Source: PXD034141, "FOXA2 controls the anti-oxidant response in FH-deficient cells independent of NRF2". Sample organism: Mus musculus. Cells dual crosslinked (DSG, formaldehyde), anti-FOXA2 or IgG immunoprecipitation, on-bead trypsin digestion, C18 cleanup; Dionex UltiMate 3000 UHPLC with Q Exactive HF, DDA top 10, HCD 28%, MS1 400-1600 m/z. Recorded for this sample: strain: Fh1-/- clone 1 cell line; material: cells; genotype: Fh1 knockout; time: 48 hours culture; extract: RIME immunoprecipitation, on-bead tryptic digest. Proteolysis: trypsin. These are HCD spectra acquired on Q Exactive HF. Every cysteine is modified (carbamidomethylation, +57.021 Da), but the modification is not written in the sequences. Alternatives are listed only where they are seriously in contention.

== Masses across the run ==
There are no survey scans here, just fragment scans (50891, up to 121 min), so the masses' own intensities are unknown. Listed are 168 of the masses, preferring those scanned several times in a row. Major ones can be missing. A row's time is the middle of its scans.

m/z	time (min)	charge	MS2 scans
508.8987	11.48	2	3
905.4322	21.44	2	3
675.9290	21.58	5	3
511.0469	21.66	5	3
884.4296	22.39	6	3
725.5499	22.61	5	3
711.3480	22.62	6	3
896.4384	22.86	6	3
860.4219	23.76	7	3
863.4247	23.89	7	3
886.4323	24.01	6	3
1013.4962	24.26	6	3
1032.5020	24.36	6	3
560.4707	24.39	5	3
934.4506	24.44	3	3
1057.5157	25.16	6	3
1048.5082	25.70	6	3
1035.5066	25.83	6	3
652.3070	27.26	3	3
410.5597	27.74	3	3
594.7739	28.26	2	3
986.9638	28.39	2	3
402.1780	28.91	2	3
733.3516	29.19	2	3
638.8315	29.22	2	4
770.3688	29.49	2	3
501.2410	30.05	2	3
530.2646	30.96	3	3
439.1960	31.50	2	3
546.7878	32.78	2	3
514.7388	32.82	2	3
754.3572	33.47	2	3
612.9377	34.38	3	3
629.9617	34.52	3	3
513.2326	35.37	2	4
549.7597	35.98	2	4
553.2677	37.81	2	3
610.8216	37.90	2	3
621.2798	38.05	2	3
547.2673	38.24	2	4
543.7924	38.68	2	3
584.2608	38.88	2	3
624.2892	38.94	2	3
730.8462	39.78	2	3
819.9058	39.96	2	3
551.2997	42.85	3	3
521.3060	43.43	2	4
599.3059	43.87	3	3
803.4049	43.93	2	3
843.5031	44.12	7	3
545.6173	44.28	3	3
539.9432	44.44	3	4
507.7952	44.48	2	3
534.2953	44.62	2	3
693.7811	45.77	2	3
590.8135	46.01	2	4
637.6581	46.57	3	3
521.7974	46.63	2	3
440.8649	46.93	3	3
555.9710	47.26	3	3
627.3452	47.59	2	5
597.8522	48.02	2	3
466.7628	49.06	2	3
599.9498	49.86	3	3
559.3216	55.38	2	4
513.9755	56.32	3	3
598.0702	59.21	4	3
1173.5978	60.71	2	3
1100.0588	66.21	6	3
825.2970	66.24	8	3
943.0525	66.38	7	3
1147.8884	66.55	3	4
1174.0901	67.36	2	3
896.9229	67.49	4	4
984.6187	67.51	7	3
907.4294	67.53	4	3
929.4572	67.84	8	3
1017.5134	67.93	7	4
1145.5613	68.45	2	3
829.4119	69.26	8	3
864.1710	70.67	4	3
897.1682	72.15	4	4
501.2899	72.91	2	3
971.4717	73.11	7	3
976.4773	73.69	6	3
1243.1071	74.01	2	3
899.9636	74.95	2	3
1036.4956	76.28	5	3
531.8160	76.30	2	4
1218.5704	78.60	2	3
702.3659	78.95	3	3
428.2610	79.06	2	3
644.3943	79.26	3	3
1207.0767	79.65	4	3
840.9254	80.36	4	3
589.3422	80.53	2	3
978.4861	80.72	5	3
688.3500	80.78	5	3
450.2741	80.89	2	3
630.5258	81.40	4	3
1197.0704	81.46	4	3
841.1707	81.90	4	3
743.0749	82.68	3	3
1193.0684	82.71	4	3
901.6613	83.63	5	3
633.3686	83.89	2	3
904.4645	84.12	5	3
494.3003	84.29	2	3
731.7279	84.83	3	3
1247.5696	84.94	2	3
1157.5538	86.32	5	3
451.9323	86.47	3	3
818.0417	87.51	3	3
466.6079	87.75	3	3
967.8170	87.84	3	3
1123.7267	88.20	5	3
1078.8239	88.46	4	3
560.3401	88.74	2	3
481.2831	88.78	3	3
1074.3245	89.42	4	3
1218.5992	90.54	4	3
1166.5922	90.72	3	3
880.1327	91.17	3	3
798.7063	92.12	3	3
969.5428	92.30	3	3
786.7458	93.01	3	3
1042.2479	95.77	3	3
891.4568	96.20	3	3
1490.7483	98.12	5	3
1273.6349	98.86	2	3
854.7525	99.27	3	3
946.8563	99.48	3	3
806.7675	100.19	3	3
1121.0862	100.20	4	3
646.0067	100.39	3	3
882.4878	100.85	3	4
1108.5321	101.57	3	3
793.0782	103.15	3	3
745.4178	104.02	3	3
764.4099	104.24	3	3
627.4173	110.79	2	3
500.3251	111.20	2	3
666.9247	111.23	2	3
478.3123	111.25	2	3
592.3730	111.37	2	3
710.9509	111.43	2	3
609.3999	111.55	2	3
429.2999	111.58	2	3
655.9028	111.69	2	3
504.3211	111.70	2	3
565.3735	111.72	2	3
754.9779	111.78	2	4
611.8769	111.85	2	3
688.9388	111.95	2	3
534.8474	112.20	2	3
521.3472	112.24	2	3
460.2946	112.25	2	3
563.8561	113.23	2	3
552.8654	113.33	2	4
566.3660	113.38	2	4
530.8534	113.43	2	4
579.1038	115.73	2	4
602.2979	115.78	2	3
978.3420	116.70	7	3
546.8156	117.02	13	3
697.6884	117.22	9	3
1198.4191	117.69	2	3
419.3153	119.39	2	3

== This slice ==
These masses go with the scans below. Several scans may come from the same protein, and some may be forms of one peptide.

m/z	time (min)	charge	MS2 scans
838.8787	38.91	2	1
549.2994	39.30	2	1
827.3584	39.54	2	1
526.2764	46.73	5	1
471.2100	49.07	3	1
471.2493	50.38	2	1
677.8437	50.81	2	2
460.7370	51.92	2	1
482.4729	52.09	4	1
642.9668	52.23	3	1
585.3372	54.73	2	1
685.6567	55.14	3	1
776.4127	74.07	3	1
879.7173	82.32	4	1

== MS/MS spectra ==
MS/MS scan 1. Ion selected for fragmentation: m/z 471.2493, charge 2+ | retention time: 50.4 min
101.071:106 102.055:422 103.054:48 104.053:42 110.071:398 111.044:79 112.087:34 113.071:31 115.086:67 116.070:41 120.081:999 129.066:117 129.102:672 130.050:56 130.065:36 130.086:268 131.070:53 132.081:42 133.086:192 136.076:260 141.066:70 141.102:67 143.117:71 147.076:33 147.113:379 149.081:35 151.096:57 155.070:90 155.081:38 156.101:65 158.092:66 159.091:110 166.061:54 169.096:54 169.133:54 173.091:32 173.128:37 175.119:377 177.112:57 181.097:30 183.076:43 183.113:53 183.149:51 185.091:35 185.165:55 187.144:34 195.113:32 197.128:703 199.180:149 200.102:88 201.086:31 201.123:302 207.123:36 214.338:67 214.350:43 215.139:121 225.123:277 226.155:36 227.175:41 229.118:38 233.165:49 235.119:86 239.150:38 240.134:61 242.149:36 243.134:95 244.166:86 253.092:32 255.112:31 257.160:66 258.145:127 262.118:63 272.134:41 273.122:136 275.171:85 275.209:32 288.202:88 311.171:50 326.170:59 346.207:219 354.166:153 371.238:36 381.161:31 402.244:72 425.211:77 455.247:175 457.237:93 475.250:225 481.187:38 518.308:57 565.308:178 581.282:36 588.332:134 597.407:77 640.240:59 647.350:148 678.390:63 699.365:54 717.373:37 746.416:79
Peptide call: [-17.0265]-QLELEAQK, firm
Protein: TBC1 domain family member 31 (Tbc1d31, Q6NXY1)
Peak identities: 101.07: imm Q, 102.06: imm E, 129.10: y1-H2O, 130.09: y1-NH3, 147.11: y1, 197.13: a2, 225.12: b2, 257.16: y2-H2O, 258.15: y2-NH3, 275.17: y2, 326.17: a3, 346.21: y3, 354.17: b3, 457.24: y4-H2O, 475.25: y4, 588.33: y5, 699.37: y6-H2O, 717.37: y6

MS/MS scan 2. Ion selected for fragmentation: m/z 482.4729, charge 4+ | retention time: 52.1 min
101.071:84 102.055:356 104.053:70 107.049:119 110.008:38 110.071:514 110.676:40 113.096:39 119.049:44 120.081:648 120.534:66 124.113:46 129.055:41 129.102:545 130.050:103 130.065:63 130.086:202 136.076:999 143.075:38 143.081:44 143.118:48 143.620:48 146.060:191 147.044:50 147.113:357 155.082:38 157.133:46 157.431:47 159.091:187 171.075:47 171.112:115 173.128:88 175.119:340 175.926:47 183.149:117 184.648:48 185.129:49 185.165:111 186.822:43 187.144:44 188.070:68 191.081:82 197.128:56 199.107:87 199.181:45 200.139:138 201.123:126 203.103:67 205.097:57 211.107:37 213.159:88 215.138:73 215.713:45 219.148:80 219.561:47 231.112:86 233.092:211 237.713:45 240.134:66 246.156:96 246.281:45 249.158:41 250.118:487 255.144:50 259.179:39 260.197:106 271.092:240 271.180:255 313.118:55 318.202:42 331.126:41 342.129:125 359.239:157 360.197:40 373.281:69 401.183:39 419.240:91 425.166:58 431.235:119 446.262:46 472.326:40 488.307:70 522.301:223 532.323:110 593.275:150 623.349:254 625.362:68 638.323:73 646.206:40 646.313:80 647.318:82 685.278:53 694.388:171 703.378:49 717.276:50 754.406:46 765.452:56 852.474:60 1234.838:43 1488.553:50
Peptide call: NYPTEWNHMEHDLLK, good
Protein: TBC1 domain family member 31 (Tbc1d31, Q6NXY1)
Peak identities: 102.06: imm E, 104.05: imm M, 110.07: imm H, 129.10: y1-H2O, 130.09: y1-NH3, 136.08: imm Y, 147.11: y1, 159.09: imm W, 187.14: y3²⁺, 250.12: a2, 260.20: y2, 373.28: y3, 488.31: y4, 625.36: y5, 754.41: y6

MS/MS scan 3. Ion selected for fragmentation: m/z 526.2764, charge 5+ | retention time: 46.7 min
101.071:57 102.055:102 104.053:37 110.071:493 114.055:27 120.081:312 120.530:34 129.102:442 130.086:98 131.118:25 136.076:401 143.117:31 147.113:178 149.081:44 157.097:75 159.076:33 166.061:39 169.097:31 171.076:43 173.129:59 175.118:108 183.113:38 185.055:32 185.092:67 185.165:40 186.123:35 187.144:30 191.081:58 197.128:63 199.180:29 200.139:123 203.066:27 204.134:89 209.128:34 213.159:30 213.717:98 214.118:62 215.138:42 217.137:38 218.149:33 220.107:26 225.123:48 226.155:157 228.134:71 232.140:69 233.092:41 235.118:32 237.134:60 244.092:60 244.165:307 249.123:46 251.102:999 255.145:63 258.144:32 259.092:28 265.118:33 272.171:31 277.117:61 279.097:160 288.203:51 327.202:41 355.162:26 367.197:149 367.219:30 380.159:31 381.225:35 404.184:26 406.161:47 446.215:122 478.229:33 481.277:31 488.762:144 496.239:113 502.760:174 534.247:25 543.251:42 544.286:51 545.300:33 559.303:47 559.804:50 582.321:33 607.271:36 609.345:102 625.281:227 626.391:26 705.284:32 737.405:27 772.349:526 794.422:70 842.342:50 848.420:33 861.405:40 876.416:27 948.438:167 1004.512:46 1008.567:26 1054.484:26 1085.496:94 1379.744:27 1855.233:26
Peptide call: KPSPATHDGIIVNIVHSTSEYHPK, firm
Protein: TBC1 domain family member 31 (Tbc1d31, Q6NXY1)
Peak identities: 102.06: imm E, 110.07: imm H, 129.10: y1-H2O, 130.09: y1-NH3, 136.08: imm Y, 147.11: y1, 157.10: b3²⁺, 209.13: b2-NH3, 226.16: b2, 232.14: b5-H2O²⁺, 244.17: y2, 327.20: internal-IVN, 381.23: y3, 446.22: b9²⁺, 481.28: b5, 502.76: b10²⁺, 534.25: y9-H2O²⁺, 543.25: y9²⁺, 544.29: y4, 559.30: b11²⁺, 559.80: b11²⁺ isotope, 582.32: b6, 861.41: y7, 948.44: y8, 1004.51: b10, 1085.50: y9
Looks chimeric with: DYFEEYGK [z=2] - 204.13: y2, 279.10: b2, 367.20: y3, 496.24: y4, 625.28: y5, 772.35: y6

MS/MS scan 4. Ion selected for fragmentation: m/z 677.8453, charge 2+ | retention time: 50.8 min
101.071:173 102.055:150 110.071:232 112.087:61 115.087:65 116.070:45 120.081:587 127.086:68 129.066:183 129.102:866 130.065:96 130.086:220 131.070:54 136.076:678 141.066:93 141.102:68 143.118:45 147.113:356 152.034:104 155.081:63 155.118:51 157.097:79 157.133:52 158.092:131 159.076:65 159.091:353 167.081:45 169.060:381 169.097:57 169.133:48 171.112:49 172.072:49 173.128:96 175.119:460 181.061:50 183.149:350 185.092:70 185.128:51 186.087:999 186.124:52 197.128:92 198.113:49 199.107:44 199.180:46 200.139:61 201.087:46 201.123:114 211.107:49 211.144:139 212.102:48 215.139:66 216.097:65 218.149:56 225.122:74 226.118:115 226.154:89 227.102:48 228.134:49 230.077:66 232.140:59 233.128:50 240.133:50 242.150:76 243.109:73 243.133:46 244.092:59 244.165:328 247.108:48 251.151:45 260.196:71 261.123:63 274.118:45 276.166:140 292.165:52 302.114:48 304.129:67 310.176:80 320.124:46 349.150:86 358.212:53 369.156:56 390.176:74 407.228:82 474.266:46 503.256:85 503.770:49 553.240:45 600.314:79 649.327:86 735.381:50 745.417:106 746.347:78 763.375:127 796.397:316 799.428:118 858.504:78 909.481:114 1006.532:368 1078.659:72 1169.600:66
Peptide call: GQYPIFNQYPK, firm
Protein: TBC1 domain family member 31 (Tbc1d31, Q6NXY1)
Peak identities: 101.07: imm Q, 120.08: imm F, 129.10: y1-H2O, 130.09: y1-NH3, 136.08: imm Y, 147.11: y1, 158.09: a2, 169.06: b2-NH3, 186.09: b2, 226.15: y2-H2O, 244.17: y2, 349.15: b3, 358.21: internal-PIF, 390.18: internal-FNQ, 407.23: y3, 503.77: y8²⁺, 553.24: internal-FNQY, 600.31: internal-PIFNQ, 649.33: y5, 763.38: internal-PIFNQY, 796.40: y6, 909.48: y7, 1006.53: y8, 1169.60: y9

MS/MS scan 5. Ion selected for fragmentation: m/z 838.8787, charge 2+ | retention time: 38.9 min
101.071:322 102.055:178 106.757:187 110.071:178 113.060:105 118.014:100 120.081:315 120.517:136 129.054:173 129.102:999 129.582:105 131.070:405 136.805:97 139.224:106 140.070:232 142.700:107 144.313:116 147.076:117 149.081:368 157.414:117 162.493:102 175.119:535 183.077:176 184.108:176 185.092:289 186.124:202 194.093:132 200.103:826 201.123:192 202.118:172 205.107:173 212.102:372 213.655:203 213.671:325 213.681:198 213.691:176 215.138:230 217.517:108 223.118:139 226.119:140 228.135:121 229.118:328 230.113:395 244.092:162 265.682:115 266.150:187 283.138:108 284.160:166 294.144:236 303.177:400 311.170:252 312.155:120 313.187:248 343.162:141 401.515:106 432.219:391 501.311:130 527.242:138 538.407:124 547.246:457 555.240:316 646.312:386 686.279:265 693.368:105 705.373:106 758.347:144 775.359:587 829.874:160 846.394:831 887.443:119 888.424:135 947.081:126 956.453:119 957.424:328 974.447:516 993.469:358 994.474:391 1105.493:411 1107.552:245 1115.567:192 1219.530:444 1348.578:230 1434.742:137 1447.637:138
Peptide call: QTVENMQAEVDEQR, firm
Protein: TBC1 domain family member 31 (Tbc1d31, Q6NXY1)
Peak identities: 101.07: a1, 102.06: imm E, 175.12: y1, 202.12: a2, 212.10: b2-H2O, 230.11: b2, 303.18: y2, 311.17: b3-H2O, 312.16: b3-NH3, 343.16: internal-VEN, 432.22: y3, 547.25: y4, 555.24: b5-NH3, 646.31: y5, 686.28: b6-NH3, 775.36: y6, 829.87: precursor-H2O²⁺, 846.39: y7, 957.42: y8-NH3, 974.45: y8, 1105.49: y9, 1219.53: y10, 1348.58: y11, 1447.64: y12

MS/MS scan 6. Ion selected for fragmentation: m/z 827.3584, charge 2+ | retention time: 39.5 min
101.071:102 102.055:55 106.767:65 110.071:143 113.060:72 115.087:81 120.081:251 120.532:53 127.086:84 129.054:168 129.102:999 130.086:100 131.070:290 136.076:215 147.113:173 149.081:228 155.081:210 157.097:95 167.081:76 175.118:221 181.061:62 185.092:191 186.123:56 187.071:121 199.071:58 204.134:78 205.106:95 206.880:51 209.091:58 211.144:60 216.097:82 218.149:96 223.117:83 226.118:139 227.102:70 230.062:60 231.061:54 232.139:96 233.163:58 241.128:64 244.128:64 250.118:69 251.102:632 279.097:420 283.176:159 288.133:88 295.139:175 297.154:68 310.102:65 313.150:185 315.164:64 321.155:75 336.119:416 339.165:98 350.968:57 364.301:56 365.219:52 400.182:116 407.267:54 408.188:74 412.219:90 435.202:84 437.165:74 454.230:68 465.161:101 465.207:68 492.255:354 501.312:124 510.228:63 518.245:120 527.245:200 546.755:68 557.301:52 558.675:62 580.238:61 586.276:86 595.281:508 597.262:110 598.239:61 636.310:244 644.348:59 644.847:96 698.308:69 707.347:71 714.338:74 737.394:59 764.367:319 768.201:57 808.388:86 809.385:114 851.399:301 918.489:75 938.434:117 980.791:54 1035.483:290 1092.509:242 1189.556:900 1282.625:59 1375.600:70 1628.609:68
Peptide call: DYGEPGPSSGAGSPYGR, firm
Protein: Fos-related antigen 1 (Fosl1, P48755)
Peak identities: 102.06: imm E, 127.09: internal-PG-CO, 136.08: imm Y, 155.08: internal-PG, 157.10: internal-PS-CO, 167.08: internal-PS-H2O, 175.12: y1, 185.09: internal-PS, 187.07: internal-GE, 209.09: internal-EP-H2O, 216.10: internal-SGA, 227.10: internal-EP, 232.14: y2, 251.10: a2, 279.10: b2, 313.15: internal-AGSP, 336.12: b3, 339.17: internal-PGPS, 400.18: internal-PSSGA, 437.17: a4, 465.16: b4, 492.26: y4, 518.25: y11²⁺, 546.76: y12²⁺, 586.28: y13-H2O²⁺, 595.28: y13²⁺, 636.31: y6, 707.35: y7, 764.37: y8, 851.40: y9, 938.43: y10, 1035.48: y11, 1092.51: y12, 1189.56: y13

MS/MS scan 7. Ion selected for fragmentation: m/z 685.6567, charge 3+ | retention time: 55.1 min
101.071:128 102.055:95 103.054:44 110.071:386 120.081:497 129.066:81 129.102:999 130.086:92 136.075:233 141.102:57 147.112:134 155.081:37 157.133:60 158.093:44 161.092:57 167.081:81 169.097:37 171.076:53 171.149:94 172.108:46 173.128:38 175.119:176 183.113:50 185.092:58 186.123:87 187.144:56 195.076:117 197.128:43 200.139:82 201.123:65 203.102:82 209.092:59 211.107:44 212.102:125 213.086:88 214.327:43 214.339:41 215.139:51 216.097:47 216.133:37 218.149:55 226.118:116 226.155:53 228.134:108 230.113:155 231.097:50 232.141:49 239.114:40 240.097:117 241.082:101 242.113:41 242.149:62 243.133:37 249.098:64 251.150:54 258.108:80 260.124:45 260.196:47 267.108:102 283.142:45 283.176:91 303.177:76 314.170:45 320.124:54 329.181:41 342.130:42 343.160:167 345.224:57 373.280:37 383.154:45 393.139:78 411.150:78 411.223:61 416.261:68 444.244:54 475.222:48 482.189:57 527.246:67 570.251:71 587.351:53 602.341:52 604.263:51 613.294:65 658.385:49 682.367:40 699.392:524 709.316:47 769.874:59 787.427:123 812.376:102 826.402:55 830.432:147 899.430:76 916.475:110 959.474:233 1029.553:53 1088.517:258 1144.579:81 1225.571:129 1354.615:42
Peptide call: QETSAALEHEEMPWLQR, firm
Protein: TBC1 domain family member 31 (Tbc1d31, Q6NXY1)
Peak identities: 101.07: a1, 102.06: imm E, 110.07: imm H, 158.09: y1-NH3, 175.12: y1, 230.11: a2, 240.10: b2-H2O, 241.08: b2-NH3, 242.11: internal-TSA-H2O, 258.11: b2, 260.12: internal-TSA, 303.18: y2, 314.17: internal-ALE, 342.13: b3-NH3, 416.26: y3, 475.22: b9-H2O²⁺, 570.25: b6-H2O, 602.34: y4, 604.26: b11-H2O²⁺, 613.29: y9²⁺, 682.37: y5-NH3, 699.39: y5, 769.87: y12²⁺, 812.38: b8-H2O, 830.43: y6, 899.43: y15²⁺, 959.47: y7, 1088.52: y8, 1225.57: y9, 1354.62: y10
Looks chimeric with: LNDLEEALQQAK [z=2] - 147.11: y1, 218.15: y2, 228.13: b2, 343.16: b3, 587.35: y5, 658.39: y6, 787.43: y7, 916.48: y8, 1029.55: y9, 1144.58: y10

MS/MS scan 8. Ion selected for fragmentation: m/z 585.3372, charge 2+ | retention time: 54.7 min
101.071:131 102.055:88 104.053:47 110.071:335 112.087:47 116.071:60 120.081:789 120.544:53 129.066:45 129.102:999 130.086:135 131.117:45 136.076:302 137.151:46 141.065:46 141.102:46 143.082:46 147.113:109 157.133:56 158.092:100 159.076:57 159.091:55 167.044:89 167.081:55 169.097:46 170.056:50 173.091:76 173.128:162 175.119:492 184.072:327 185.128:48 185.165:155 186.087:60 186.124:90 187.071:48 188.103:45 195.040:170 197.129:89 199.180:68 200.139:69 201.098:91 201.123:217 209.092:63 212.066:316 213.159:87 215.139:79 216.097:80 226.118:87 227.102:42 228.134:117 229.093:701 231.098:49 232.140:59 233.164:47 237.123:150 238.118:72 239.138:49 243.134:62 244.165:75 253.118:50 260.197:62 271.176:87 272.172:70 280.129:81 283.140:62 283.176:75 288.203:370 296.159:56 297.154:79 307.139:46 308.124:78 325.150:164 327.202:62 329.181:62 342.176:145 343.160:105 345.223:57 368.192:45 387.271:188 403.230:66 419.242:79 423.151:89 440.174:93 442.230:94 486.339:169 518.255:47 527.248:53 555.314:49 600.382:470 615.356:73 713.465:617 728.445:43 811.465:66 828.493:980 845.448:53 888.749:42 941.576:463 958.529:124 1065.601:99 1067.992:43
Peptide call: NNLDINVVIR, firm
Protein: TBC1 domain family member 31 (Tbc1d31, Q6NXY1)
Peak identities: 112.09: imm R-NH3, 158.09: y1-NH3, 175.12: y1, 201.10: a2, 212.07: b2-NH3, 229.09: b2, 271.18: y2-NH3, 288.20: y2, 325.15: b3-NH3, 327.20: internal-INV, 342.18: b3, 343.16: internal-NLD, 387.27: y3, 440.17: b4-NH3, 442.23: internal-DINV, 486.34: y4, 600.38: y5, 713.47: y6, 811.47: y7-NH3, 828.49: y7, 941.58: y8

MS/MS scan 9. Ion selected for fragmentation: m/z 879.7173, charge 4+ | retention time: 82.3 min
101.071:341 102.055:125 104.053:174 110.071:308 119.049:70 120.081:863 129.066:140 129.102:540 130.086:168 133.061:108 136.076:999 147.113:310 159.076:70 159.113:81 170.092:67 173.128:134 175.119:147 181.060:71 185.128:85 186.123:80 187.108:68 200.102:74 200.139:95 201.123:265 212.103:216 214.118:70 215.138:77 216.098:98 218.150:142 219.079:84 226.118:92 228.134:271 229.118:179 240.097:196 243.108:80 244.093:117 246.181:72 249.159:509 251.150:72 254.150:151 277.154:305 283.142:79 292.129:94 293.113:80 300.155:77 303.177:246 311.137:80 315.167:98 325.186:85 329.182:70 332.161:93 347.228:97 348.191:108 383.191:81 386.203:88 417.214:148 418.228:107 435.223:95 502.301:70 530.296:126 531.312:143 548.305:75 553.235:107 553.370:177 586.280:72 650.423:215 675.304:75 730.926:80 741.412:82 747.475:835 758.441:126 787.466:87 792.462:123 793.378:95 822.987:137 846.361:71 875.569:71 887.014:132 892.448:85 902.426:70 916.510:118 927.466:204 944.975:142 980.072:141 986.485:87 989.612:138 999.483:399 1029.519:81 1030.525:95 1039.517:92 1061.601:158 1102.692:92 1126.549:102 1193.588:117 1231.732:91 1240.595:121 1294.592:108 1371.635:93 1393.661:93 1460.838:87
Peptide call: YIASIMEN[+0.9840]GSLNVYSVQALTQEINKPPPPLVK via the M+1 peak, fair; alternatively YIASIMENGSLN[+0.9840]VYSVQALTQEINKPPPPLVK via the M+1 peak, speculative
Protein: TBC1 domain family member 31 (Tbc1d31, Q6NXY1)
Peak identities (best match): 101.07: imm Q, 102.06: imm E, 104.05: imm M, 129.10: y1-H2O, 130.09: y1-NH3, 136.08: imm Y, 147.11: y1, 246.18: y2, 249.16: a2, 277.15: b2, 315.17: internal-SLN, 332.16: internal-SIM, 348.19: b3, 386.20: internal-SVQA, 417.21: b4-H2O, 435.22: b4, 502.30: internal-PPPPL, 530.30: b5-H2O, 548.31: b5, 553.37: y5, 650.42: y6, 730.93: y13²⁺, 747.48: y7, 787.47: y14²⁺, 822.99: y15²⁺, 875.57: y8, 887.01: y16²⁺, 980.07: y18²⁺, 989.61: y9, 1061.60: y19²⁺, 1102.69: y10, 1231.73: y11, 1294.59: b12, 1393.66: b13, 1460.84: y13

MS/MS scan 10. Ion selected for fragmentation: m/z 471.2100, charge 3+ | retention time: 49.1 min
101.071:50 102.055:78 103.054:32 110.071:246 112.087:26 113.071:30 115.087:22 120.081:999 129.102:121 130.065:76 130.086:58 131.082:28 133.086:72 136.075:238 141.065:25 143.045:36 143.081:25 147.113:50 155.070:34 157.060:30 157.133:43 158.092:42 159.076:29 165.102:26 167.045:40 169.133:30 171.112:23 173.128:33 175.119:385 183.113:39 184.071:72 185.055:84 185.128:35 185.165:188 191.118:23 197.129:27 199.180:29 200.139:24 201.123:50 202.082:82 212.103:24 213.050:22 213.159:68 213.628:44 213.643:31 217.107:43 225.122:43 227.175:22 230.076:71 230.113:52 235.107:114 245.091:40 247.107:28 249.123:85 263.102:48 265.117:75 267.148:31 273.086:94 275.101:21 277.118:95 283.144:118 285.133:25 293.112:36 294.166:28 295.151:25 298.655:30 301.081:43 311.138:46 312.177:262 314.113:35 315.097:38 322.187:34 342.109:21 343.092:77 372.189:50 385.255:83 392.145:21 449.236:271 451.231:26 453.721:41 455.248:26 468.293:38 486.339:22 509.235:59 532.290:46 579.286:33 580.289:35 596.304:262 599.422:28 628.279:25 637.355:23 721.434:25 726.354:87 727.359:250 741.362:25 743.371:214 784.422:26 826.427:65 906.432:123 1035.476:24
Peptide call: NDFEYFFHHR, firm
Protein: TBC1 domain family member 31 (Tbc1d31, Q6NXY1)
Peak identities: 102.06: imm E, 110.07: imm H, 112.09: imm R-NH3, 120.08: imm F, 136.08: imm Y, 158.09: y1-NH3, 175.12: y1, 202.08: a2, 213.05: b2-NH3, 225.12: y3²⁺, 230.08: b2, 235.11: internal-DF-CO, 249.12: internal-FE-CO, 263.10: internal-DF, 265.12: internal-EY-CO, 275.10: internal-EY-H2O, 277.12: internal-FE, 283.14: internal-YF-CO, 285.13: internal-FH, 293.11: internal-EY, 294.17: y2-H2O, 295.15: y2-NH3, 298.66: y4²⁺, 311.14: internal-YF, 312.18: y2, 372.19: y5²⁺, 392.15: internal-DFE, 449.24: y3, 453.72: y6²⁺, 509.24: y7-H2O²⁺, 596.30: y4, 743.37: y5, 906.43: y6, 1035.48: y7

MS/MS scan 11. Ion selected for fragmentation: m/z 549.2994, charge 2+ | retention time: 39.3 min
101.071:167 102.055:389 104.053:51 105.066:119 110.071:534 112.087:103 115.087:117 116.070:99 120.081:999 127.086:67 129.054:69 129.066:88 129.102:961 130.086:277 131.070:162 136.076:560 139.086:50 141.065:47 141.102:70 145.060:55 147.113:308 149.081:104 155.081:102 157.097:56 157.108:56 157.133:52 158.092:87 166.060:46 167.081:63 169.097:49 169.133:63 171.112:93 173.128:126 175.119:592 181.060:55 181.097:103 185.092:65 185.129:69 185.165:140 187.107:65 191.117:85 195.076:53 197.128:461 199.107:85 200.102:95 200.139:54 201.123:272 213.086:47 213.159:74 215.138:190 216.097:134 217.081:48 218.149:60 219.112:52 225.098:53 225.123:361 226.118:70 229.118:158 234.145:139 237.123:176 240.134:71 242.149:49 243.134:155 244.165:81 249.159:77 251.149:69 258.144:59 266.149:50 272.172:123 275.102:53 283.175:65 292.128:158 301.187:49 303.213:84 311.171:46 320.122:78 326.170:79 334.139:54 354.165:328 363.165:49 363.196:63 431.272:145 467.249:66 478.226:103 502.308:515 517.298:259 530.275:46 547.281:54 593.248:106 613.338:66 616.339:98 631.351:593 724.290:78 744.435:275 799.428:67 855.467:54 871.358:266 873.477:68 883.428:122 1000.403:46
Against scan 1, this peptide measures about 156.10 Da heavier. The peaks in common include that scan's b2 and b3. Moved by the same mass: that scan's y1 to 303.21 (y2 here), y2 to 431.27 (y3 here), y3 to 502.31 (y4 here), y4 to 631.35 (y5 here), y5 to 744.44 (y6 here).
Peptide call: [-17.0265]-QLELEAQKR, firm
Protein: TBC1 domain family member 31 (Tbc1d31, Q6NXY1)
Peak identities: 101.07: imm Q, 102.06: imm E, 112.09: imm R-NH3, 157.11: y1-H2O, 158.09: y1-NH3, 175.12: y1, 197.13: a2, 225.12: b2, 303.21: y2, 326.17: a3, 354.17: b3, 431.27: y3, 467.25: b4, 502.31: y4, 613.34: y5-H2O, 631.35: y5, 744.44: y6, 855.47: y7-H2O, 873.48: y7
Looks chimeric with: VEFMDDTSR [z=2] - 229.12: b2, 363.20: y3, 478.23: y4, 593.25: y5, 724.29: y6, 871.36: y7, 1000.40: y8

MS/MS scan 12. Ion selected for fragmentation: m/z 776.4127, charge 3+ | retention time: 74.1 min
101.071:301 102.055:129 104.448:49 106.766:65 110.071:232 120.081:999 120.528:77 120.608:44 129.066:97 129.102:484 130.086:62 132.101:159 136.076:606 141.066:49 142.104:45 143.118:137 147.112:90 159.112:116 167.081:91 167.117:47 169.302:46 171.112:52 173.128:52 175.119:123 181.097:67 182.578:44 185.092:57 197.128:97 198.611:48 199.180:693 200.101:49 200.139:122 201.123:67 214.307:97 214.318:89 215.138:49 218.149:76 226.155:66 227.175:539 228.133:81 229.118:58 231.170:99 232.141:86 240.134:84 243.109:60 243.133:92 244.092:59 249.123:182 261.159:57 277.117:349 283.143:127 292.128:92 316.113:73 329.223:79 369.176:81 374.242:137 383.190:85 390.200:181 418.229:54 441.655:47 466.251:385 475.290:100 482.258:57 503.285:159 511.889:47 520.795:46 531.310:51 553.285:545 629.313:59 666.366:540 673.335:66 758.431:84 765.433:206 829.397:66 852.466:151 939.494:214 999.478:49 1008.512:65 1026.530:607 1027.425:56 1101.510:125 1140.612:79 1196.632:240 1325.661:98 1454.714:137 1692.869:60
Peptide call: LLFEIGTVEEGISSSVISPHGR, firm
Protein: TBC1 domain family member 31 (Tbc1d31, Q6NXY1)
Peak identities: 102.06: imm E, 110.07: imm H, 120.08: imm F, 143.12: internal-IG-CO, 167.08: internal-SP-H2O, 171.11: internal-IG, 173.13: internal-TV-CO, 175.12: y1, 185.09: internal-SP, 199.18: a2, 201.12: internal-TV, 215.14: internal-EI-CO, 227.18: b2, 229.12: internal-VE, 232.14: y2, 243.13: internal-EI, 249.12: internal-FE-CO, 261.16: internal-LF, 277.12: internal-FE, 316.11: internal-EEG, 374.24: b3, 390.20: internal-LFE, 418.23: y8-NH3²⁺, 466.25: y4, 475.29: a4, 503.29: b4, 553.29: y5, 666.37: y6, 765.43: y7, 852.47: y8, 939.49: y9, 1008.51: y10-H2O, 1026.53: y10, 1196.63: y12, 1325.66: y13, 1454.71: y14

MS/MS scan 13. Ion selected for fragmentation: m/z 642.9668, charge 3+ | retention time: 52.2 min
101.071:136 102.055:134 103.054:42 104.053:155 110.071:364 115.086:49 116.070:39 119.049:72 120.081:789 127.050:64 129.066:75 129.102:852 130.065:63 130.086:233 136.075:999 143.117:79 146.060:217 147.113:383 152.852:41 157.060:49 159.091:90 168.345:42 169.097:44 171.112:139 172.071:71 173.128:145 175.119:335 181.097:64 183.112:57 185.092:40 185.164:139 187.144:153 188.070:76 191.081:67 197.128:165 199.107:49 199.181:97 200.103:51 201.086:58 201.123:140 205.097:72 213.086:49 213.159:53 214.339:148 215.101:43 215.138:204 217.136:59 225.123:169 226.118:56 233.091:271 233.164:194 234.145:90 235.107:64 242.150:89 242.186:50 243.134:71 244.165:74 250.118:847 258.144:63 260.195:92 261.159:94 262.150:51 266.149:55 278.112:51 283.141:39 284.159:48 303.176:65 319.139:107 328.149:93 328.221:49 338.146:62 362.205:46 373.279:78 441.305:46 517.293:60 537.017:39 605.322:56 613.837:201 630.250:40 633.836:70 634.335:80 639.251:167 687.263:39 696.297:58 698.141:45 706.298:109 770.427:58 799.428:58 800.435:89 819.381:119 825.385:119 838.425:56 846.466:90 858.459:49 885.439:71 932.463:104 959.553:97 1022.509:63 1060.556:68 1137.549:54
Same neutral mass as scan 2, in a different charge state and at about the same time. Recurring here: scan 2's y1, y2, y3 and y3²⁺.
Peptide call: NYPTEWNHMEHDLLK, good
Protein: TBC1 domain family member 31 (Tbc1d31, Q6NXY1)
Peak identities: 102.06: imm E, 104.05: imm M, 110.07: imm H, 129.10: y1-H2O, 130.09: y1-NH3, 136.08: imm Y, 147.11: y1, 159.09: imm W, 187.14: y3²⁺, 242.19: y2-H2O, 250.12: a2, 260.20: y2, 278.11: b2, 328.15: internal-PTE, 373.28: y3, 825.39: y13²⁺, 885.44: y7, 1022.51: y8

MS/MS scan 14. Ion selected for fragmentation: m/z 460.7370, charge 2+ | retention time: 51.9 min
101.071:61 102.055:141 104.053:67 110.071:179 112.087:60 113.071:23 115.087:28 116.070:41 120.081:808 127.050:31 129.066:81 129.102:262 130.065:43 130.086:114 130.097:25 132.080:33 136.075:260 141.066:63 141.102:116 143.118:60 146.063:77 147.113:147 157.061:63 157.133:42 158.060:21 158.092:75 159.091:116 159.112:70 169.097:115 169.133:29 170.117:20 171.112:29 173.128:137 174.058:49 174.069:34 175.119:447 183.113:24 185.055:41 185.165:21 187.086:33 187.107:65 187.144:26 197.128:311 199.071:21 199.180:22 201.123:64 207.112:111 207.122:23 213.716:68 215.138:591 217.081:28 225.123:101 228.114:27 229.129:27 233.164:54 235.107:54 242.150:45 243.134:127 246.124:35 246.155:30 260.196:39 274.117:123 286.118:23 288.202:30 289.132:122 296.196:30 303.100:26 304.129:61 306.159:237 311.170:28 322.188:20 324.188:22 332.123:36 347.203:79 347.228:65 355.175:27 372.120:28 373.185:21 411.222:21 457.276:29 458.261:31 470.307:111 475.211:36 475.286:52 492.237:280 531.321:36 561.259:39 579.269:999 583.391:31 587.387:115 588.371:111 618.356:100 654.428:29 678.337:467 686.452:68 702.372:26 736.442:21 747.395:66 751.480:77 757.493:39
Peptide call: ELVSWMR, firm
Protein: TBC1 domain family member 31 (Tbc1d31, Q6NXY1)
Peak identities: 102.06: a1, 104.05: imm M, 112.09: imm R-NH3, 158.09: y1-NH3, 159.09: imm W, 159.11: internal-VS-CO, 169.10: internal-VS-H2O, 175.12: y1, 187.11: internal-VS, 215.14: a2, 225.12: b2-H2O, 243.13: b2, 246.12: internal-SW-CO, 274.12: internal-SW, 289.13: y2-NH3, 306.16: y2, 324.19: b3-H2O, 355.18: internal-VSW-H2O, 373.19: internal-VSW, 411.22: b4-H2O, 475.21: y3-NH3, 492.24: y3, 561.26: y4-H2O, 579.27: y4, 678.34: y5

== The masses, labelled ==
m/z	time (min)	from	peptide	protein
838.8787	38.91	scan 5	QTVENMQAEVDEQR	Tbc1d31
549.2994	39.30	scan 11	[-17.0265]-QLELEAQKR	Tbc1d31
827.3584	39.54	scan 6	DYGEPGPSSGAGSPYGR	Fosl1
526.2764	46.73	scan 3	KPSPATHDGIIVNIVHSTSEYHPK	Tbc1d31
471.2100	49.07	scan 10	NDFEYFFHHR	Tbc1d31
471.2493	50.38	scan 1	[-17.0265]-QLELEAQK	Tbc1d31
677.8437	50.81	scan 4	GQYPIFNQYPK	Tbc1d31
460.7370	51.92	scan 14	ELVSWMR	Tbc1d31
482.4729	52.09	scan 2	NYPTEWNHMEHDLLK	Tbc1d31
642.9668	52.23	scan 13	NYPTEWNHMEHDLLK	Tbc1d31
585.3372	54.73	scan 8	NNLDINVVIR	Tbc1d31
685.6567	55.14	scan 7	QETSAALEHEEMPWLQR	Tbc1d31
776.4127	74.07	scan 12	LLFEIGTVEEGISSSVISPHGR	Tbc1d31
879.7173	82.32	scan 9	YIASIMEN[+0.9840]GSLNVYSVQALTQEINKPPPPLVK via the M+1 peak (uncertain)	Tbc1d31

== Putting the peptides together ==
- Scans 1, 2, 3, 4, 5, 7, 8, 9, 10, 11, 12, 13 and 14: 12 peptides of TBC1 domain family member 31 (Tbc1d31, Q6NXY1). These scans cover residues 18-41, 117-123, 298-351, 625-644, 672-682, 707-720, 821-829, 911-927 and 957-971 of its 996 residues.